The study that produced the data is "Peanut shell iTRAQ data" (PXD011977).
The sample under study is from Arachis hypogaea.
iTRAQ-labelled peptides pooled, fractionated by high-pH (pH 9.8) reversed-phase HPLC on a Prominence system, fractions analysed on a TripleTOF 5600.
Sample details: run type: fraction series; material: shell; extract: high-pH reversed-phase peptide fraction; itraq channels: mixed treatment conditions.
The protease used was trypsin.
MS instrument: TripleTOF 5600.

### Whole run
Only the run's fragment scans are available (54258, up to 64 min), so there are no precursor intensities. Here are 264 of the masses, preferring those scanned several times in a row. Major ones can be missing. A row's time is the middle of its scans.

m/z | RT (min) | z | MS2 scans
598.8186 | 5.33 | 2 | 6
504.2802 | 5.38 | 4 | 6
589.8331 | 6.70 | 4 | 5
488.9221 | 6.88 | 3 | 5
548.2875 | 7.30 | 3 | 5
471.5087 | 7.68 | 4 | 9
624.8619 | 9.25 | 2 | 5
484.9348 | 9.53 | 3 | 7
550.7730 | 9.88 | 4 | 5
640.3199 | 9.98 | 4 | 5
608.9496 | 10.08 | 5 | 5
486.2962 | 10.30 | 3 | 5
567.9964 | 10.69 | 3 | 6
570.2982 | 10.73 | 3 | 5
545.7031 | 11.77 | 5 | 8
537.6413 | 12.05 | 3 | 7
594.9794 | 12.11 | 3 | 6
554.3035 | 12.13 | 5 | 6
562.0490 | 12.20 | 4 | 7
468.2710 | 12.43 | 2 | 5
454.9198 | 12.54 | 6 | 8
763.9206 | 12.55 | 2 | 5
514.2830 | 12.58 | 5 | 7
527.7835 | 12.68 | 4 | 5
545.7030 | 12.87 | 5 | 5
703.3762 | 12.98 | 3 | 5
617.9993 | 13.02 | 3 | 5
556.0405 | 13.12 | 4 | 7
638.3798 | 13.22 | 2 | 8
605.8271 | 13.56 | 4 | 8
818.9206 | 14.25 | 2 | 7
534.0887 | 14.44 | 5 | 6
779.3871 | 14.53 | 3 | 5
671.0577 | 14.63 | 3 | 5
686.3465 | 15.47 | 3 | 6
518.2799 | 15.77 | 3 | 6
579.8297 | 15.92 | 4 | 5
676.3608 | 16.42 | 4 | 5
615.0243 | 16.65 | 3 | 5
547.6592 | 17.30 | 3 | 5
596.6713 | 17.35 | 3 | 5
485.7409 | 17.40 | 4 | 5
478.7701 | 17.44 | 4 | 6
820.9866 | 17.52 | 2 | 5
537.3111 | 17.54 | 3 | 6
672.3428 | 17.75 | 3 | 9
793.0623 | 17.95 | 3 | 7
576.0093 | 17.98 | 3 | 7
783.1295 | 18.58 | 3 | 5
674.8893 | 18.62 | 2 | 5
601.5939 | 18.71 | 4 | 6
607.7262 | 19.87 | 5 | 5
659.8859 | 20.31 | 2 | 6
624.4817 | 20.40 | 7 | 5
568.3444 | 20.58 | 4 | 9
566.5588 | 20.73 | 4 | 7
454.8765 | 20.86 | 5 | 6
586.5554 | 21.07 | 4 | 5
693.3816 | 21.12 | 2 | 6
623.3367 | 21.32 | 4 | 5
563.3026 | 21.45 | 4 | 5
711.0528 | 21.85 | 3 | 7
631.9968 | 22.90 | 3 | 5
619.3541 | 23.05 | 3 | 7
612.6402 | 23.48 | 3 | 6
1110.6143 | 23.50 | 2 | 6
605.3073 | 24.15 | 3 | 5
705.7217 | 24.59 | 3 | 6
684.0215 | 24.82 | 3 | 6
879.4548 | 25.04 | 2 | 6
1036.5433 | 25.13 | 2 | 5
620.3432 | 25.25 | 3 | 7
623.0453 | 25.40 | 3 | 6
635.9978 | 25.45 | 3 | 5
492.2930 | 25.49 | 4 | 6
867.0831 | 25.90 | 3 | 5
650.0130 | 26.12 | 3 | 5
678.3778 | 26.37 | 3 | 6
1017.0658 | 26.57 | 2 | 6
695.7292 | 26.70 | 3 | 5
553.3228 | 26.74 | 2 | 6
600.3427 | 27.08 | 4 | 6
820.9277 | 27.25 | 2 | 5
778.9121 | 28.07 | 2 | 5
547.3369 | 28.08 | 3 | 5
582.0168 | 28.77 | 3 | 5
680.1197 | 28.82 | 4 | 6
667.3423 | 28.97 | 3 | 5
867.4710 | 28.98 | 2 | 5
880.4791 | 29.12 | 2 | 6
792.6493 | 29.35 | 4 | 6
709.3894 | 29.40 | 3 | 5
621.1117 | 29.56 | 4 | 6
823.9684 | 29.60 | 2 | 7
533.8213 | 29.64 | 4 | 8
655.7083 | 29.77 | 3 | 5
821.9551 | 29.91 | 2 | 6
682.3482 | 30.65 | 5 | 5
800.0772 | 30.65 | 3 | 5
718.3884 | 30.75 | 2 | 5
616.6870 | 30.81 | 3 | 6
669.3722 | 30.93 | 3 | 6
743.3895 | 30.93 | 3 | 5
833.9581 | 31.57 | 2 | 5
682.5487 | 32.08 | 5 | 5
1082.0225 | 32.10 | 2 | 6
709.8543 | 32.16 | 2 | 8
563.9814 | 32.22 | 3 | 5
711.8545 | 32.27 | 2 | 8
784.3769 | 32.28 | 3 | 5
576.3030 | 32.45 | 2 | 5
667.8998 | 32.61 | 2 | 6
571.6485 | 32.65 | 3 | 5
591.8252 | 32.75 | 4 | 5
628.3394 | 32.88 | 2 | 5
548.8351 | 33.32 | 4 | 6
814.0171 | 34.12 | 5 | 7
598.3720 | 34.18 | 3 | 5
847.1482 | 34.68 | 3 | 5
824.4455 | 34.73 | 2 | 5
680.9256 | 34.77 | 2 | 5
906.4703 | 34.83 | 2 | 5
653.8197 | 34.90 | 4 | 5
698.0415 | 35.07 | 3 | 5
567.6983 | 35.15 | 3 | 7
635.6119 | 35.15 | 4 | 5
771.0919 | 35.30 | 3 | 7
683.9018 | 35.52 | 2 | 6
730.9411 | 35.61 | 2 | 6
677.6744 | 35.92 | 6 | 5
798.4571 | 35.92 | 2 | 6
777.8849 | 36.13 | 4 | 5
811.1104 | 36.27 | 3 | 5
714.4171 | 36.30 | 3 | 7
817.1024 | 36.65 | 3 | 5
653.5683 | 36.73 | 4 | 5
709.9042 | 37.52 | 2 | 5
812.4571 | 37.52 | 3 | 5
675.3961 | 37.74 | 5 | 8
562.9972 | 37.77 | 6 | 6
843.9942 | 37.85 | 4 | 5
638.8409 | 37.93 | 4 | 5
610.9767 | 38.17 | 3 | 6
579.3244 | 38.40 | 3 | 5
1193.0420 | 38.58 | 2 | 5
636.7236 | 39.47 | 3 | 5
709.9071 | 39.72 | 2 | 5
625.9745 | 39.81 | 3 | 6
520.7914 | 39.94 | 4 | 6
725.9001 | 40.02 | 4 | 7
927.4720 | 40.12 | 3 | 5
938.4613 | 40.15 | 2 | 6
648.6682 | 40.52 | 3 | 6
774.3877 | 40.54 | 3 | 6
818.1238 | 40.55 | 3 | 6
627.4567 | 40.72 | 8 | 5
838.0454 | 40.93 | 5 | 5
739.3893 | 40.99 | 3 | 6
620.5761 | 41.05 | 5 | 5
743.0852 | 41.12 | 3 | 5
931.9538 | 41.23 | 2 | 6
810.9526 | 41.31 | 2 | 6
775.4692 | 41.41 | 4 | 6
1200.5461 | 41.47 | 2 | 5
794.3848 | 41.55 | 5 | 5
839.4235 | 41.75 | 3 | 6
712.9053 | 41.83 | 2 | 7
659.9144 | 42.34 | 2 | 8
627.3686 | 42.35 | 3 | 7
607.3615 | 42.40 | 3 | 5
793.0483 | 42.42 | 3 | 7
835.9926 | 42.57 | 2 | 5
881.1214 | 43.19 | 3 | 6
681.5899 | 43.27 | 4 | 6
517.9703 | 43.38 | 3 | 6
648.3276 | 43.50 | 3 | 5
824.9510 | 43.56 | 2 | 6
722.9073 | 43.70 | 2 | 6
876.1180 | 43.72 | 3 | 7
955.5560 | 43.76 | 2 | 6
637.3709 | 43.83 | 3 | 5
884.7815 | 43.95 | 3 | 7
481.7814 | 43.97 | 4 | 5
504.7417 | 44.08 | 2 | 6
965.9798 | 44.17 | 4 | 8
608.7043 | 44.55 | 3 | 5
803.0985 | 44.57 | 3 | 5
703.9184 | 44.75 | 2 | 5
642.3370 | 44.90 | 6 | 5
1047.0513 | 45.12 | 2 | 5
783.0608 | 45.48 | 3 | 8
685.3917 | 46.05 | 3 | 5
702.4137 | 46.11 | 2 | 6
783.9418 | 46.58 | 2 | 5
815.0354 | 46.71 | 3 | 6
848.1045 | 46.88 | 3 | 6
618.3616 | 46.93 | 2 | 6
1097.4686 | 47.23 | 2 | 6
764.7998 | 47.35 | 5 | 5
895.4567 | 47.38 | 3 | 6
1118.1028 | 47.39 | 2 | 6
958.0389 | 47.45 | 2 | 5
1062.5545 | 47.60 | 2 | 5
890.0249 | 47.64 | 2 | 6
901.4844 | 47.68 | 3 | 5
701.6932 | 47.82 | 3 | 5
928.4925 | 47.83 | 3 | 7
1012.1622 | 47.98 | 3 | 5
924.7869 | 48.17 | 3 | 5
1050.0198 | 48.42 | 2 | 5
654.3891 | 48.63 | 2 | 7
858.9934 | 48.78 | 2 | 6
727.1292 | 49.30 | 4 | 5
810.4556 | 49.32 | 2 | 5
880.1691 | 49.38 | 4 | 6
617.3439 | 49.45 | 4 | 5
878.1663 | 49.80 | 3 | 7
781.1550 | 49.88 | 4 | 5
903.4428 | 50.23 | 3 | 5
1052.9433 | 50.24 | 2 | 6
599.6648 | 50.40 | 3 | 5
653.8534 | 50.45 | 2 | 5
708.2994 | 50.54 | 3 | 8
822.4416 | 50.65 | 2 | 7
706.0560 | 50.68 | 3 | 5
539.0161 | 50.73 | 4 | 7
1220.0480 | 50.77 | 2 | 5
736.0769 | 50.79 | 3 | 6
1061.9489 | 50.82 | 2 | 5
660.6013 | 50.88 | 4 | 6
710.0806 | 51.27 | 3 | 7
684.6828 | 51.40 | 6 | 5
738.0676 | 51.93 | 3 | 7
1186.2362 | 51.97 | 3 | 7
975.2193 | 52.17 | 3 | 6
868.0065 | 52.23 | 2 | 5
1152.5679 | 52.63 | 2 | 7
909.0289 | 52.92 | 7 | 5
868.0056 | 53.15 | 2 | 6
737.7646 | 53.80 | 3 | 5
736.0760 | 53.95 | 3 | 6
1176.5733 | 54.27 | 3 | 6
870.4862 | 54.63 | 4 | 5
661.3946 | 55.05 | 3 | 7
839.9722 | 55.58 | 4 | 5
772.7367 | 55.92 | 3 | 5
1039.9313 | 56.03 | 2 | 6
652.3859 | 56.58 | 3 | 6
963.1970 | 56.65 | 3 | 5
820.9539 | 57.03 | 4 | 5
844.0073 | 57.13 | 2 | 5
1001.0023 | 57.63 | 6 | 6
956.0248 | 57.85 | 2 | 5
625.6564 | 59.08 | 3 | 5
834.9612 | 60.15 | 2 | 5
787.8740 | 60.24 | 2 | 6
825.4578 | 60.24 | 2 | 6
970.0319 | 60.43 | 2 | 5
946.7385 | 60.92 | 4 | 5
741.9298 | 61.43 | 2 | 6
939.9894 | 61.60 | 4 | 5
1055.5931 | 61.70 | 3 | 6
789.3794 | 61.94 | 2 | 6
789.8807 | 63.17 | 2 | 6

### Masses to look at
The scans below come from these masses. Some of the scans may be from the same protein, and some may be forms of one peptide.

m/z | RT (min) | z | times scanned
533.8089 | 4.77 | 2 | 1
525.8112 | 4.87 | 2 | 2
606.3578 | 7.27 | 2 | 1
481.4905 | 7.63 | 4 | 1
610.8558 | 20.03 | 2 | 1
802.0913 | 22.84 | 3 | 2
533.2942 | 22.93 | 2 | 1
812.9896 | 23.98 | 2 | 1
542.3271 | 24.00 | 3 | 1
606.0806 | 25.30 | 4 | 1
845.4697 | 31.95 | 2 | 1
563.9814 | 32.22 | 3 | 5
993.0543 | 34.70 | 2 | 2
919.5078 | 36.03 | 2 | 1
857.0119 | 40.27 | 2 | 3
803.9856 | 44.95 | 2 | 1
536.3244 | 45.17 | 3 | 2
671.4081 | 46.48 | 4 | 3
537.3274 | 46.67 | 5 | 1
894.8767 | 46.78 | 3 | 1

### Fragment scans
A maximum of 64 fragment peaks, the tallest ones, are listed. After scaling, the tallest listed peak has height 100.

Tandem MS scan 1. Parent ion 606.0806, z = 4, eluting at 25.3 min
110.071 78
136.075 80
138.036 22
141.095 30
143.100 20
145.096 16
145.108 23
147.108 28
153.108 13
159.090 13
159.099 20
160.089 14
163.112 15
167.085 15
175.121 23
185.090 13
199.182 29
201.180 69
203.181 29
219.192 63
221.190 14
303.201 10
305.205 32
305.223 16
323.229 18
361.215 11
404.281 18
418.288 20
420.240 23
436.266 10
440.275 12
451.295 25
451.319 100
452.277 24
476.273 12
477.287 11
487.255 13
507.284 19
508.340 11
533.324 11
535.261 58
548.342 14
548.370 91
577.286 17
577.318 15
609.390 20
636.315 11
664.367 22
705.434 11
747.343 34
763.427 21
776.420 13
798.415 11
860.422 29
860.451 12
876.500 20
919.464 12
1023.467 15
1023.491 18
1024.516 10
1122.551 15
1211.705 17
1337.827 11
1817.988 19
Peak identities: nothing assigned
Best candidate: unassigned

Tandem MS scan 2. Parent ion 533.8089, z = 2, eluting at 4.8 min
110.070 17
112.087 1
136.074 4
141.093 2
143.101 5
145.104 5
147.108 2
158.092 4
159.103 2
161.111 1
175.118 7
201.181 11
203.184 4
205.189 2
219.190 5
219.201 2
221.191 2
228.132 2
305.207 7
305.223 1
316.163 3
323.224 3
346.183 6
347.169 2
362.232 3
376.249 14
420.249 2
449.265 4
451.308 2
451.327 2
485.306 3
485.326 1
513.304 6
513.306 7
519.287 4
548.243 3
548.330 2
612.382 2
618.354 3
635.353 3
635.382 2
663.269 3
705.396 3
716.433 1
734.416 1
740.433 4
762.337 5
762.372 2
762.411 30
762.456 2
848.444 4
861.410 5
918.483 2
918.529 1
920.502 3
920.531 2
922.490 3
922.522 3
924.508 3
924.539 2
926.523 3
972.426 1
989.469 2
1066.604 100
Peak identities: 175.118 is y1, 519.287 is y5, 618.354 is y6, 362.232 is b1, 449.265 is b2, 548.330 is b3, 158.092 is y1-NH3, 316.163 is y3-NH3, 112.087 is R-NH3 immonium
Best candidate: (itraq8)-GSVSVTGR
Reliability: 0.90
Also possible: none
Source protein: a variant or close relative of argininosuccinate synthase (Ahy_B04g071220, A0A444ZK96)
Likely co-fragmented peptide: (itraq8)-AHVQVVDSNGDR (3+, m/z 534.28): 347.169 is y3, 513.306 is b2, 548.243 is y5, 663.269 is y6, 740.433 is b4, 762.337 is y7

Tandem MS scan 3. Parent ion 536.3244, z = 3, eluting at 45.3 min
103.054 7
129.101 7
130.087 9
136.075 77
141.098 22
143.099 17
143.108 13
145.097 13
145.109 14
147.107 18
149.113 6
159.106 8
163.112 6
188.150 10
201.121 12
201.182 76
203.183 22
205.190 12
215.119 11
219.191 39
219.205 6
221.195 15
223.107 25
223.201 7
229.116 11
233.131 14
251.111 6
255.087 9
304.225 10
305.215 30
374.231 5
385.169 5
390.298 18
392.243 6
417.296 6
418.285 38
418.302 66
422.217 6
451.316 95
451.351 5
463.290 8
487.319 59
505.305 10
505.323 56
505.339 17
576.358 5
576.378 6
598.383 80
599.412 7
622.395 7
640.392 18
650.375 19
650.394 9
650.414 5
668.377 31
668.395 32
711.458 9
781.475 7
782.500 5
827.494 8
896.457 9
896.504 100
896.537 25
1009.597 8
Peak identities: 451.316 is y1, 598.383 is y2, 711.458 is y3, 418.302 is b1, 505.323 is b2, 668.395 is b3, 781.475 is b4, 896.504 is b5, 1009.597 is b6, 487.319 is b2-H2O, 650.375 is b3-H2O, 390.298 is a1, 640.392 is a3, 229.116 is LD internal, 136.075 is Y immonium, 305.215 is whole tag
Best candidate: (itraq8)-ISYLDIFK(itraq8)
Reliability: 0.99
Also possible: none
Source protein: 1-deoxy-D-xylulose-5-phosphate reductoisomerase (Ahy_B01g054838, A0A445AUD5)

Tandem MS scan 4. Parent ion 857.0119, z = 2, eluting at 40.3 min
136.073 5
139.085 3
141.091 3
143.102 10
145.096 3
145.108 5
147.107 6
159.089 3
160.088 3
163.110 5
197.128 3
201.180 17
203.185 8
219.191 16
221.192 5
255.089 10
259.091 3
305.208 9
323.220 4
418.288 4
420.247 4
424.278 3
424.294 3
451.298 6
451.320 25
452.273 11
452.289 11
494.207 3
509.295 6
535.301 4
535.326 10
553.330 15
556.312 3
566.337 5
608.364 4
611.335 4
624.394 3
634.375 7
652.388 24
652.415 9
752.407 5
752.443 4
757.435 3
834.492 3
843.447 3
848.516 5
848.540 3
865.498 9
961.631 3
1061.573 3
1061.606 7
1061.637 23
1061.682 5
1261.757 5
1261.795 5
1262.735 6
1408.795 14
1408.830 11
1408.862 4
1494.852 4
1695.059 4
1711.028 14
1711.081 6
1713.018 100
Peak identities: 451.320 is y1, 566.337 is y2, 865.498 is y4, 1061.637 is y6, 1261.757 is y8, 452.289 is b1, 553.330 is b2, 652.388 is b3, 848.516 is b5, 535.326 is b2-H2O, 634.375 is b3-H2O, 424.294 is a1, 624.394 is a3, 1713.018 is parent, 159.089 is W immonium
Best candidate: (itraq8)-FTVPVLWDK(itraq8)
Reliability: 0.98
Also possible: none
Source protein: GST C-terminal domain-containing protein (Ahy_B04g070758, A0A444ZJ26)

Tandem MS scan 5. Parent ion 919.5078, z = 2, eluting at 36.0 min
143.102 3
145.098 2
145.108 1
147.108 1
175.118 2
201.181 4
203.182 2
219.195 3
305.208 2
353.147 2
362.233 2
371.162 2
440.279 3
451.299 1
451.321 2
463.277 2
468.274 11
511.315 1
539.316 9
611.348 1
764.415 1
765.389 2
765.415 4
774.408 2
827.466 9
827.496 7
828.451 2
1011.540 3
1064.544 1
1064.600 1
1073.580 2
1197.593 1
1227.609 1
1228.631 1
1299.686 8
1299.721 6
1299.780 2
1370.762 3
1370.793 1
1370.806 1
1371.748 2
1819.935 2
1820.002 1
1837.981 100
Peak identities: 175.118 is y1, 827.466 is y8, 1299.721 is y12, 1370.762 is y13, 468.274 is b1, 539.316 is b2, 1011.540 is b6, 765.415 is b4-H2O, 440.279 is a1, 511.315 is a2
Best candidate: (itraq8)-YAPFLDGPISAVQR
Reliability: 0.90
Also possible: none
Source protein: Transmembrane protein 33 homolog (Ahy_Scaffold8g108454, A0A444WP01)

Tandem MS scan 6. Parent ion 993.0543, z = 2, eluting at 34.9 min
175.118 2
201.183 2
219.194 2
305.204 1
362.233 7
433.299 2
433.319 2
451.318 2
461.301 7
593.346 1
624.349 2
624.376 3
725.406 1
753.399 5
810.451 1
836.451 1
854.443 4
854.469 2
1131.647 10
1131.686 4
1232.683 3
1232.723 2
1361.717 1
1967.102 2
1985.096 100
Peak identities: 175.118 is y1, 593.346 is y5, 1131.647 is y11, 1232.683 is y12, 1361.717 is y13, 362.233 is b1, 461.301 is b2, 624.376 is b3, 753.399 is b4, 854.469 is b5, 836.451 is b5-H2O, 725.406 is a4, 1985.096 is parent
Best candidate: (itraq8)-GVYETPGGTILFTAVR
Reliability: 0.90
Also possible: none
Source protein: argininosuccinate synthase (Ahy_B04g071220, A0A444ZK96)

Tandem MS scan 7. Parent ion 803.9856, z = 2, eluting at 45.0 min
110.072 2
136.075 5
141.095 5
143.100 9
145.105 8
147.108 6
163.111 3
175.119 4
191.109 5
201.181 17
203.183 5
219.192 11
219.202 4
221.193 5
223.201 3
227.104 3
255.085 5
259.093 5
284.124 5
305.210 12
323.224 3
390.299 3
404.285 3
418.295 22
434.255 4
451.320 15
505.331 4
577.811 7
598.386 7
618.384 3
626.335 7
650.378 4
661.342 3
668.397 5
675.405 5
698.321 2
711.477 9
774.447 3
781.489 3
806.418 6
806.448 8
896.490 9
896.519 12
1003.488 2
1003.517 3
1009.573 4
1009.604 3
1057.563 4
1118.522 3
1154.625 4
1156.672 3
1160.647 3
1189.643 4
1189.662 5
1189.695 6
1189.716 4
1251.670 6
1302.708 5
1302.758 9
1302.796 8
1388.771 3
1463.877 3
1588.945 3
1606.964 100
The same neutral mass as scan 3, in a different charge state and at about the same time. Recurring here: scan 3's b1, b2, b3, b4, b5, y1 and y2.
Peak identities: 451.320 is y1, 598.386 is y2, 711.477 is y3, 1189.662 is y7, 418.295 is b1, 505.331 is b2, 668.397 is b3, 781.489 is b4, 896.490 is b5, 1009.573 is b6, 1156.672 is b7, 650.378 is b3-H2O, 390.299 is a1, 1606.964 is parent, 136.075 is Y immonium
Best candidate: (itraq8)-ISYLDIFK(itraq8)
Reliability: 0.99
Also possible: none
Source protein: 1-deoxy-D-xylulose-5-phosphate reductoisomerase (Ahy_B01g054838, A0A445AUD5)
Likely co-fragmented peptide: (itraq8)-EALGMPEGAPPPWLINMQR (3+, m/z 804.42): 175.119 is y1, 675.405 is b4, 1057.563 is y8, 1154.625 is y9, 1251.670 is y10

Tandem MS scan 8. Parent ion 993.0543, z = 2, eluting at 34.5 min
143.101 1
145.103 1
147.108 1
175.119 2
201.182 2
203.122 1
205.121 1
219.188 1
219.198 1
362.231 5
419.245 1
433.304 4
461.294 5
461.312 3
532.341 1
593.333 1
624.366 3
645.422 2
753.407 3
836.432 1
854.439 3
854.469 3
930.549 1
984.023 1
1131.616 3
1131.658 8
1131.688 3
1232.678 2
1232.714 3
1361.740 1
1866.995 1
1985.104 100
Same precursor as scan 6 and at about the same time. The peaks in common include scan 6's b2, b3, b4, b5, y1, y5, y11 and y13.
Peak identities: 175.119 is y1, 593.333 is y5, 1131.658 is y11, 1232.714 is y12, 1361.740 is y13, 362.231 is b1, 461.294 is b2, 624.366 is b3, 753.407 is b4, 854.469 is b5, 836.432 is b5-H2O, 433.304 is a2, 1985.104 is parent
Best candidate: (itraq8)-GVYETPGGTILFTAVR
Reliability: 0.90
Also possible: none
Source protein: argininosuccinate synthase (Ahy_B04g071220, A0A444ZK96)

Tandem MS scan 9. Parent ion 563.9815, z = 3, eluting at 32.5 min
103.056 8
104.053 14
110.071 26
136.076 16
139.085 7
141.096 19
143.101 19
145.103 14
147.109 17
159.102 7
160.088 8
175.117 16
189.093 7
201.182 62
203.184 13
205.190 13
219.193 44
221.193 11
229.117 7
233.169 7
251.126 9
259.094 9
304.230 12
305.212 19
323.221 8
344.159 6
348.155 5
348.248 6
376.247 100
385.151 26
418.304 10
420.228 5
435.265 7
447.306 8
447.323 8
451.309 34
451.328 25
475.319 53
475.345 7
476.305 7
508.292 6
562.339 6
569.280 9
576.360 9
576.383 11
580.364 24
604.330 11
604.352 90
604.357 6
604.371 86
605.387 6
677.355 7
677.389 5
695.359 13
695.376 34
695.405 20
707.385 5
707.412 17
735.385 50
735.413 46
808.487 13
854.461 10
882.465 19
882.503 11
Peak identities: 451.309 is y1, 580.364 is y2, 695.376 is y3, 808.487 is y4, 376.247 is b1, 475.319 is b2, 604.357 is b3, 735.413 is b4, 882.465 is b5, 562.339 is y2-H2O, 677.389 is y3-H2O, 348.248 is a1, 447.323 is a2, 576.360 is a3, 104.053 is M immonium, 305.212 is whole tag
Best candidate: (itraq8)-AVEMFIDEK(itraq8)
Reliability: 0.99
Also possible: none
Source protein: 1-deoxy-D-xylulose-5-phosphate reductoisomerase (Ahy_B01g054838, A0A445AUD5)

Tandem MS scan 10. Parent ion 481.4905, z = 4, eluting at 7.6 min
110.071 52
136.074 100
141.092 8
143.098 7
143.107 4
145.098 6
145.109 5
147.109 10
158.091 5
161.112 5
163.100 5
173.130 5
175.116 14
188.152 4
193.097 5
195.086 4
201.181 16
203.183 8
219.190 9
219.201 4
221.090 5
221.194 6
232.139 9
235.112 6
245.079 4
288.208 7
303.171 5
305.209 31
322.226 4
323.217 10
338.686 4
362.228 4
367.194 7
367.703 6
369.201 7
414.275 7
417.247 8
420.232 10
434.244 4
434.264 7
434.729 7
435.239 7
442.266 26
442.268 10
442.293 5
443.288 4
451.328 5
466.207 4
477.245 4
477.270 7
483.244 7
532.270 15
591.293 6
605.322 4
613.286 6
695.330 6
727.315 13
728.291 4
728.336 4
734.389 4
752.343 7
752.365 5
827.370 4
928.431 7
Peak identities: 175.116 is y1, 232.139 is y2, 369.201 is y3, 483.244 is y4, 727.315 is y6, 442.268 is b1, 303.171 is b2++, 338.686 is b3++, 367.194 is b4++, 158.091 is y1-NH3, 466.207 is y4-NH3, 414.275 is a1, 193.097 is GY-CO internal, 195.086 is HG internal, 221.090 is GY internal, 110.071 is H immonium, 136.074 is Y immonium, 305.209 is whole tag
Best candidate: (itraq8)-HYAGYVTVDENHGR at M+1
Reliability: 0.85
Also possible: none
Source protein: Carboxypeptidase (Ahy_B09g095411, A0A444XDS2)

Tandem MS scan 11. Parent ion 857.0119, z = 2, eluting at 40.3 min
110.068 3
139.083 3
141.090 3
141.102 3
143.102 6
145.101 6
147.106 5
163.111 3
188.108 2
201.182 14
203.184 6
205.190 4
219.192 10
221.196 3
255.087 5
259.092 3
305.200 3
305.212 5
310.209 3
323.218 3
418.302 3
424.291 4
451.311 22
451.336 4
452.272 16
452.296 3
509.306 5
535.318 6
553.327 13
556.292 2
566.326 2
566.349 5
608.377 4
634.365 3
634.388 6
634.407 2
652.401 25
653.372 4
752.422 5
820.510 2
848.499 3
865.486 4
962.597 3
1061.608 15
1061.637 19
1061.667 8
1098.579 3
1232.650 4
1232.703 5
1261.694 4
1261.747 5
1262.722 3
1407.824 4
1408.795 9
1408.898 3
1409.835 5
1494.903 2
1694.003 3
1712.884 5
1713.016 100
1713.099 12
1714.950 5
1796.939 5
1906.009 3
Same precursor as scan 4 and at about the same time. The peaks in common include that scan's b2, b3, y1, y2, y6 and y8.
Peak identities: 451.311 is y1, 566.349 is y2, 752.422 is y3, 1061.637 is y6, 1261.747 is y8, 553.327 is b2, 652.401 is b3, 1262.722 is b8, 535.318 is b2-H2O, 634.388 is b3-H2O, 424.291 is a1, 848.499 is parent-NH3++, 1713.016 is parent, 305.212 is whole tag
Best candidate: (itraq8)-FTVPVLWDK(itraq8)
Reliability: 0.99
Also possible: none
Source protein: GST C-terminal domain-containing protein (Ahy_B04g070758, A0A444ZJ26)

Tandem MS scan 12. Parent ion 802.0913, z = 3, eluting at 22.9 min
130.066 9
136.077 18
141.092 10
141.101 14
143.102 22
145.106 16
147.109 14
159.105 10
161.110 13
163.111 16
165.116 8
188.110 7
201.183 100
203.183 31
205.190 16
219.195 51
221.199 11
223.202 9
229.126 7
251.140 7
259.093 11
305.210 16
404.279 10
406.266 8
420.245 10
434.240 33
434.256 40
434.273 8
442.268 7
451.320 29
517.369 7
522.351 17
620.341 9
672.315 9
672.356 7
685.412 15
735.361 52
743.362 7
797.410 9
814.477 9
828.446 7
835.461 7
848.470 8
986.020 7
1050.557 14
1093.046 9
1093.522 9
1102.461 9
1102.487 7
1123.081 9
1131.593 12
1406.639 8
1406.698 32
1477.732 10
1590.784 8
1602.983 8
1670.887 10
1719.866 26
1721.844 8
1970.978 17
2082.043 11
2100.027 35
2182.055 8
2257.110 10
Peak identities: 451.320 is y1, 522.351 is y2, 685.412 is y3, 814.477 is y4, 835.461 is y12++, 1970.978 is y14, 986.020 is y14++, 434.256 is b1, 620.341 is b2, 735.361 is b3, 1406.698 is b9, 1477.732 is b10, 1590.784 is b11, 1719.866 is b12, 406.266 is a1, 136.077 is Y immonium
Best candidate: (itraq8)-EWDITGREDAIEYAK(itraq8)
Reliability: 0.99
Also possible: none
Source protein: argininosuccinate synthase (Ahy_B04g071220, A0A444ZK96)

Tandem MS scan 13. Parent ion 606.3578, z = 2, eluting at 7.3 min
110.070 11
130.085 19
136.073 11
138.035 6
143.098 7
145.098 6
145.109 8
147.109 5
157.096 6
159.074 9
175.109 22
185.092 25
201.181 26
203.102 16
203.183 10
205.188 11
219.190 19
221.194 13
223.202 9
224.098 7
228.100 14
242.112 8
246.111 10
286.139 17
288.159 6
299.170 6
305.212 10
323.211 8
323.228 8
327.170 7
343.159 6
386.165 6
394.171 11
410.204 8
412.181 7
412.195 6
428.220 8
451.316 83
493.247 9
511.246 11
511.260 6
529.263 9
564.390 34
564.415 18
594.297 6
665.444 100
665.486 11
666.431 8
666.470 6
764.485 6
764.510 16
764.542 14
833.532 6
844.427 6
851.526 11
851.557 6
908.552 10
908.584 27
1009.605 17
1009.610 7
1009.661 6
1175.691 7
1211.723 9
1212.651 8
Peak identities: 451.316 is y1, 665.444 is y3, 764.510 is y4, 851.557 is y5, 908.584 is y6, 1009.610 is y7, 203.102 is b2, 833.532 is y5-H2O, 185.092 is b2-H2O, 286.139 is b3-H2O, 343.159 is b4-H2O, 529.263 is b6-H2O, 175.109 is a2, 159.074 is TG internal, 305.212 is whole tag
Best candidate: TTTGSVTLK(itraq8)
Reliability: 0.99
Also possible: none
Source protein: argininosuccinate synthase (Ahy_B04g071220, A0A444ZK96)

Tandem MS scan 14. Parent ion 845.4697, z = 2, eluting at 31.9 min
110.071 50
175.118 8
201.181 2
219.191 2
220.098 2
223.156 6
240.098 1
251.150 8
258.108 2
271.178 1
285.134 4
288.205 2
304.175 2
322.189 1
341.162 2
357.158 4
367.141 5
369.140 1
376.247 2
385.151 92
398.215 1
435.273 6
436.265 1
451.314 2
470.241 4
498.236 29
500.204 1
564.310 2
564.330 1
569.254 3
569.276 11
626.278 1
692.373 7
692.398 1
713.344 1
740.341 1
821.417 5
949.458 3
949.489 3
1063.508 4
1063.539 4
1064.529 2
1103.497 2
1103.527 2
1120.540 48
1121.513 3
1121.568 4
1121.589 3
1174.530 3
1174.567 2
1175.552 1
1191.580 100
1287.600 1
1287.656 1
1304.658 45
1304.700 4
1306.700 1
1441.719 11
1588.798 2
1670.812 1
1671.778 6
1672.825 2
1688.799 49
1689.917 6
Peak identities: 451.314 is y1, 376.247 is b1
Best candidate: (itraq8)-AVEMFIDEK(itraq8)
Reliability: 0.45
Also possible: none
Source protein: 1-deoxy-D-xylulose-5-phosphate reductoisomerase (Ahy_B01g054838, A0A445AUD5), if the peptide is right

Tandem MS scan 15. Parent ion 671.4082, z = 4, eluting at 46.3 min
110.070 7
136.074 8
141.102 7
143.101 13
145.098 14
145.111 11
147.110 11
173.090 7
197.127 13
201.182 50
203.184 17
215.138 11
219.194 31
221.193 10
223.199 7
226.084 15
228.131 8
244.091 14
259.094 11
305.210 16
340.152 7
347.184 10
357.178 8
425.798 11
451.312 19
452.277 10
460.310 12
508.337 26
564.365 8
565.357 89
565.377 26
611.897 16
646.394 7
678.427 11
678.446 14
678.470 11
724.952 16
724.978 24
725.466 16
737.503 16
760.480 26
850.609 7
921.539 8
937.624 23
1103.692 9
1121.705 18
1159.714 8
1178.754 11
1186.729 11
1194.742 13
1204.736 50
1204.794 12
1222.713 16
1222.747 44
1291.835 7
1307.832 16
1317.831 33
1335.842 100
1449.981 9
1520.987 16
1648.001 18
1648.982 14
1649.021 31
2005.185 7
Peak identities: 451.312 is y1, 508.337 is y2, 565.357 is y3, 678.446 is y4, 921.539 is y6, 737.503 is b1, 850.609 is b2, 425.798 is b2++, 937.624 is b3, 1121.705 is b5, 1222.747 is b6, 1335.842 is b7, 724.978 is b8++, 760.480 is b9++, 1649.021 is b10, 2005.185 is b13, 460.310 is b3-H2O++, 1103.692 is b5-H2O, 1204.736 is b6-H2O, 1317.831 is b7-H2O, 197.127 is TL-H2O internal, 215.138 is TL internal, 228.131 is LN internal, 244.091 is NE internal, 305.210 is whole tag
Best candidate: (itraq8)-K(itraq8)LSPSTLLAELNEIGGK(itraq8)
Reliability: 0.99
Also possible: none
Source protein: argininosuccinate synthase (Ahy_B04g071220, A0A444ZK96)

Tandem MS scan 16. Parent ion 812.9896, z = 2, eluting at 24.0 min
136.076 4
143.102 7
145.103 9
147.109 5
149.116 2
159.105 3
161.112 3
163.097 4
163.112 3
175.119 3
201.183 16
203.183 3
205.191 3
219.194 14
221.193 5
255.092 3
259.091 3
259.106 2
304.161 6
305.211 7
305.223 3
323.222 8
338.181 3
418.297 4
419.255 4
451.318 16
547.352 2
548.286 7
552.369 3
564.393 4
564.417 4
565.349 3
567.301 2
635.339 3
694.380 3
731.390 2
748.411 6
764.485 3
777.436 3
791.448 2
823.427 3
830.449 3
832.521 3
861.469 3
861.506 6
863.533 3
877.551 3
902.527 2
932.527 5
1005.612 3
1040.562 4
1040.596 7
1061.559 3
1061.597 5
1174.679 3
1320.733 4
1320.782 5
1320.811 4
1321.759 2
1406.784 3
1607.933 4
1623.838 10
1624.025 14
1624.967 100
Peak identities: 451.318 is y1, 564.393 is y2, 764.485 is y4, 877.551 is y5, 419.255 is b1, 635.339 is b3, 748.411 is b4, 861.506 is b5, 932.527 is b6, 1061.597 is b7, 1174.679 is b8, 731.390 is b4-NH3, 1624.967 is parent, 305.211 is whole tag
Best candidate: (itraq8)-NESLIAELK(itraq8)
Reliability: 0.99
Also possible: none
Source protein: 1-deoxy-D-xylulose-5-phosphate reductoisomerase (Ahy_B01g054838, A0A445AUD5)

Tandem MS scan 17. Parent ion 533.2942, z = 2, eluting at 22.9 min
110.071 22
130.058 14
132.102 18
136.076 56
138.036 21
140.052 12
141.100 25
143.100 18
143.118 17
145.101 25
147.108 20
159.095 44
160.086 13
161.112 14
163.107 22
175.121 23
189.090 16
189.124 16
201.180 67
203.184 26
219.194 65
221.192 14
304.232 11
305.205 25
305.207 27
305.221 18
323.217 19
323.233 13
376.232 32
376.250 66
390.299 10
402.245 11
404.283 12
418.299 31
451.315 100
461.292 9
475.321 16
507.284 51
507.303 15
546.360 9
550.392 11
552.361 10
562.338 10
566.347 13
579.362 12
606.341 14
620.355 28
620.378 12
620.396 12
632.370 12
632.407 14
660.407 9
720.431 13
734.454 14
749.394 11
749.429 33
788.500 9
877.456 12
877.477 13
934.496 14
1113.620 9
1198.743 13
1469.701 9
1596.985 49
Peak identities: 132.102 is y1, 189.124 is y2, 376.250 is b1, 507.284 is b2, 620.378 is b3, 749.429 is b4, 877.477 is b5, 934.496 is b6
Best candidate: (itraq8)-AMLEQGI
Reliability: 0.45
Also possible: (itraq8)-AMLEQGL - 0.45
Source protein: argininosuccinate synthase (Ahy_B04g071220, A0A444ZK96)

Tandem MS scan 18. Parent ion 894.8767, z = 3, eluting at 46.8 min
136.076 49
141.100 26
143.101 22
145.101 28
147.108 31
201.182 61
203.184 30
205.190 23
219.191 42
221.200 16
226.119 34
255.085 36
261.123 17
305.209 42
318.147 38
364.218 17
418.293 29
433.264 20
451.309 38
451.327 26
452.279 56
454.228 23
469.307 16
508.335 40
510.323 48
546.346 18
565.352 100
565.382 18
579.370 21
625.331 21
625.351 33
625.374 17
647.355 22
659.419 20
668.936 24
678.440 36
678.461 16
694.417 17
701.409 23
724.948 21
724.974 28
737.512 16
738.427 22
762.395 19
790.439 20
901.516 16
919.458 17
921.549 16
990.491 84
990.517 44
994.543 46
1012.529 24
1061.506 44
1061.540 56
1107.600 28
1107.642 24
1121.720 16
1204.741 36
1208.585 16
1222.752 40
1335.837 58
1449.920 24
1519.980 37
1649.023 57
Same neutral mass as scan 15, at another charge. Recurring here: scan 15's b6, b7, b8++, b10, y2, y3, y4 and y6.
Peak identities: 451.327 is y1, 508.335 is y2, 565.352 is y3, 678.440 is y4, 921.549 is y6, 737.512 is b1, 1121.720 is b5, 1222.752 is b6, 1335.837 is b7, 724.974 is b8++, 1519.980 is b9, 1649.023 is b10, 1204.741 is b6-H2O, 659.419 is b7-H2O++, 1107.642 is b16-H2O++
Best candidate: (itraq8)-K(itraq8)LSPSTLLAELNEIGGK(itraq8)
Reliability: 0.99
Also possible: none
Source protein: argininosuccinate synthase (Ahy_B04g071220, A0A444ZK96)

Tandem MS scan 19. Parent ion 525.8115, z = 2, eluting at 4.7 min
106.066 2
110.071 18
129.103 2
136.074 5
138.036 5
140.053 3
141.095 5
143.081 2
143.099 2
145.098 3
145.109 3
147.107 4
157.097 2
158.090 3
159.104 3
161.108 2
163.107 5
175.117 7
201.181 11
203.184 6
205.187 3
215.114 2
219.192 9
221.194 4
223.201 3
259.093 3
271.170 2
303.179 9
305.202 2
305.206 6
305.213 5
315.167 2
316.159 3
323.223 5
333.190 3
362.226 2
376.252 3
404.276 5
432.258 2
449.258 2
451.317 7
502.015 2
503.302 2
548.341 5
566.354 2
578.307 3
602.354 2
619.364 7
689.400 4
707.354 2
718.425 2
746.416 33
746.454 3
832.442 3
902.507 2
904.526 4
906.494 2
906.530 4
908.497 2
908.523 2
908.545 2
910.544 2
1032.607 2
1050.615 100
Peak identities: 175.117 is y1, 333.190 is y3, 432.258 is y4, 503.302 is y5, 602.354 is y6, 689.400 is y7, 449.258 is b2, 548.341 is b3, 619.364 is b4, 158.090 is y1-NH3, 215.114 is y2-NH3, 316.159 is y3-NH3, 305.213 is whole tag
Best candidate: (itraq8)-GSVAVTGR
Reliability: 0.90
Also possible: none
Source protein: argininosuccinate synthase (Ahy_B04g071220, A0A444ZK96)

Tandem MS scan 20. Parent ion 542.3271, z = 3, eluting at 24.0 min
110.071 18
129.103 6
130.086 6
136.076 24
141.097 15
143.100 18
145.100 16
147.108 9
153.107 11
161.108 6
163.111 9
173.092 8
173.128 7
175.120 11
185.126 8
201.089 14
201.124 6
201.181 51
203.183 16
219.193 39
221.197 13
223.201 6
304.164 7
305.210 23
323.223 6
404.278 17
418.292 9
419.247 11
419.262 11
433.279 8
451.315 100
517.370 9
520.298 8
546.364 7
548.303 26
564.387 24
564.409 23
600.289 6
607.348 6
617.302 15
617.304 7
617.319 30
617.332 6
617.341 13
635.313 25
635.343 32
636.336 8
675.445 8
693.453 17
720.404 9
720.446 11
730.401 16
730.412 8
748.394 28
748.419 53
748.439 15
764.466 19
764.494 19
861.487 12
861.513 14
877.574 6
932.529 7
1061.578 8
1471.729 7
Same neutral mass as scan 16, at another charge and at about the same time. The peaks in common include scan 16's b1, b3, b4, b5, b6, b7, y1 and y4.
Peak identities: 451.315 is y1, 564.409 is y2, 693.453 is y3, 764.494 is y4, 877.574 is y5, 419.262 is b1, 548.303 is b2, 635.343 is b3, 748.419 is b4, 861.487 is b5, 932.529 is b6, 1061.578 is b7, 675.445 is y3-H2O, 617.319 is b3-H2O, 730.401 is b4-H2O, 520.298 is a2, 607.348 is a3
Best candidate: (itraq8)-NESLIAELK(itraq8)
Reliability: 0.99
Also possible: none
Source protein: 1-deoxy-D-xylulose-5-phosphate reductoisomerase (Ahy_B01g054838, A0A445AUD5)

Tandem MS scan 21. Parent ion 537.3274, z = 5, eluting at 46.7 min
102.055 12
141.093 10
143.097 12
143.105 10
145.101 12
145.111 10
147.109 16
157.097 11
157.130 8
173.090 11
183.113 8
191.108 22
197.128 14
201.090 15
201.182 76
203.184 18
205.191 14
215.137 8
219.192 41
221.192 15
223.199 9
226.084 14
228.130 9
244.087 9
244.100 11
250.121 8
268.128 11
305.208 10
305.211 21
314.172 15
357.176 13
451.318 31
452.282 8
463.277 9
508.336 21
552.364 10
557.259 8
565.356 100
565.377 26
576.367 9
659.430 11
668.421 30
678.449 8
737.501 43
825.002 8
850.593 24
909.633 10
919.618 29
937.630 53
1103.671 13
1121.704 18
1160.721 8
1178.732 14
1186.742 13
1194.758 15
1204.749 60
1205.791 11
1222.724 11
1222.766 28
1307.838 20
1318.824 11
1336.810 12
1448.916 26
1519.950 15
The same neutral mass as scan 15, at another charge and at about the same time. Shared peaks include scan 15's b2, b3, b5, b6, y1, y2, y3 and y4.
Peak identities: 451.318 is y1, 508.336 is y2, 565.356 is y3, 678.449 is y4, 737.501 is b1, 850.593 is b2, 937.630 is b3, 1121.704 is b5, 1222.766 is b6, 668.421 is b7++, 1448.916 is b8, 1519.950 is b9, 825.002 is b10++, 919.618 is b3-H2O, 1204.749 is b6-H2O, 1318.824 is b7-NH3, 909.633 is a3, 1194.758 is a6, 197.128 is TL-H2O internal, 215.137 is TL internal, 228.130 is LN internal, 357.176 is ELN internal, 102.055 is E immonium, 305.211 is whole tag
Best candidate: (itraq8)-K(itraq8)LSPSTLLAELNEIGGK(itraq8)
Reliability: 0.99
Also possible: none
Source protein: argininosuccinate synthase (Ahy_B04g071220, A0A444ZK96)

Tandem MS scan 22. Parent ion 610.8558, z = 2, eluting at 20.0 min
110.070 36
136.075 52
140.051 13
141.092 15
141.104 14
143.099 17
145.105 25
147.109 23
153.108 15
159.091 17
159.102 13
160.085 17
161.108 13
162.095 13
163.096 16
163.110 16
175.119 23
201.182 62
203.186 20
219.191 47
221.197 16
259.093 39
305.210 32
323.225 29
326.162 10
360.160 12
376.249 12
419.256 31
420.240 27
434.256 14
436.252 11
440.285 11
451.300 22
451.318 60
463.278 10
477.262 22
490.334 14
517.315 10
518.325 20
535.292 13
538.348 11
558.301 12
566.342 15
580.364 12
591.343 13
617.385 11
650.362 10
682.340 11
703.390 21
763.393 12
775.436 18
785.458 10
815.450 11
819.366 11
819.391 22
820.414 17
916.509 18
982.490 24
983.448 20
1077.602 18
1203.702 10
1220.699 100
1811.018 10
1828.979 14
Peak identities: 175.119 is y1, 517.315 is y5, 703.390 is y6, 419.256 is b1, 518.325 is b2, 775.436 is b4, 490.334 is a2, 1220.699 is parent, 159.091 is W immonium
Best candidate: (itraq8)-NVWATIGR
Reliability: 0.75
Also possible: none
Source protein: Transmembrane protein 33 homolog (Ahy_Scaffold8g108454, A0A444WP01), if the peptide is right

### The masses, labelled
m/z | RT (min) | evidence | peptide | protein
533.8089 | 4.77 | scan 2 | (itraq8)-GSVSVTGR | a variant or close relative of argininosuccinate synthase (A0A444ZK96)
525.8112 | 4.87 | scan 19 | (itraq8)-GSVAVTGR | argininosuccinate synthase (A0A444ZK96)
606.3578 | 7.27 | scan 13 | TTTGSVTLK(itraq8) | argininosuccinate synthase (A0A444ZK96)
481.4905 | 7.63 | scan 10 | (itraq8)-HYAGYVTVDENHGR at M+1 | Carboxypeptidase (A0A444XDS2)
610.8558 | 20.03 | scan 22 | (itraq8)-NVWATIGR (uncertain) | Transmembrane protein 33 homolog (A0A444WP01), if the peptide is right
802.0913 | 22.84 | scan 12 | (itraq8)-EWDITGREDAIEYAK(itraq8) | argininosuccinate synthase (A0A444ZK96)
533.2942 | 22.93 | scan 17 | (itraq8)-AMLEQGI (I or L uncertain) | argininosuccinate synthase (A0A444ZK96)
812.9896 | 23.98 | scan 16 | (itraq8)-NESLIAELK(itraq8) | 1-deoxy-D-xylulose-5-phosphate reductoisomerase (A0A445AUD5)
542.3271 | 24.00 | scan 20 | (itraq8)-NESLIAELK(itraq8) | 1-deoxy-D-xylulose-5-phosphate reductoisomerase (A0A445AUD5)
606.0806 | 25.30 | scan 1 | unknown | -
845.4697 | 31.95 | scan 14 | (itraq8)-AVEMFIDEK(itraq8) (only a guess) | 1-deoxy-D-xylulose-5-phosphate reductoisomerase (A0A445AUD5), if the peptide is right
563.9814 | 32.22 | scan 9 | (itraq8)-AVEMFIDEK(itraq8) | 1-deoxy-D-xylulose-5-phosphate reductoisomerase (A0A445AUD5)
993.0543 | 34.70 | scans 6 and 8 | (itraq8)-GVYETPGGTILFTAVR | argininosuccinate synthase (A0A444ZK96)
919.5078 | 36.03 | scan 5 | (itraq8)-YAPFLDGPISAVQR | Transmembrane protein 33 homolog (A0A444WP01)
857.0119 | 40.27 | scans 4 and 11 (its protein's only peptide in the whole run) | (itraq8)-FTVPVLWDK(itraq8) | GST C-terminal domain-containing protein (A0A444ZJ26) (rests on one peptide)
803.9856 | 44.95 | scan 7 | (itraq8)-ISYLDIFK(itraq8) | 1-deoxy-D-xylulose-5-phosphate reductoisomerase (A0A445AUD5)
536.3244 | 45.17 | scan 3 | (itraq8)-ISYLDIFK(itraq8) | 1-deoxy-D-xylulose-5-phosphate reductoisomerase (A0A445AUD5)
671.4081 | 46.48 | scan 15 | (itraq8)-K(itraq8)LSPSTLLAELNEIGGK(itraq8) | argininosuccinate synthase (A0A444ZK96)
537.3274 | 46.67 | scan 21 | (itraq8)-K(itraq8)LSPSTLLAELNEIGGK(itraq8) | argininosuccinate synthase (A0A444ZK96)
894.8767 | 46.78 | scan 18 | (itraq8)-K(itraq8)LSPSTLLAELNEIGGK(itraq8) | argininosuccinate synthase (A0A444ZK96)

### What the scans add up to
- Scans 2, 6, 8, 12, 13, 15, 17, 18, 19 and 21: 7 peptides of argininosuccinate synthase (Ahy_B04g071220, A0A444ZK96) or of its close relatives.
- Scans 3, 7, 9, 16 and 20: 3 peptides of 1-deoxy-D-xylulose-5-phosphate reductoisomerase (Ahy_B01g054838, A0A445AUD5). These scans cover residues 133-141 and 410-426 of its 473 residues. Scan 14 may belong here too.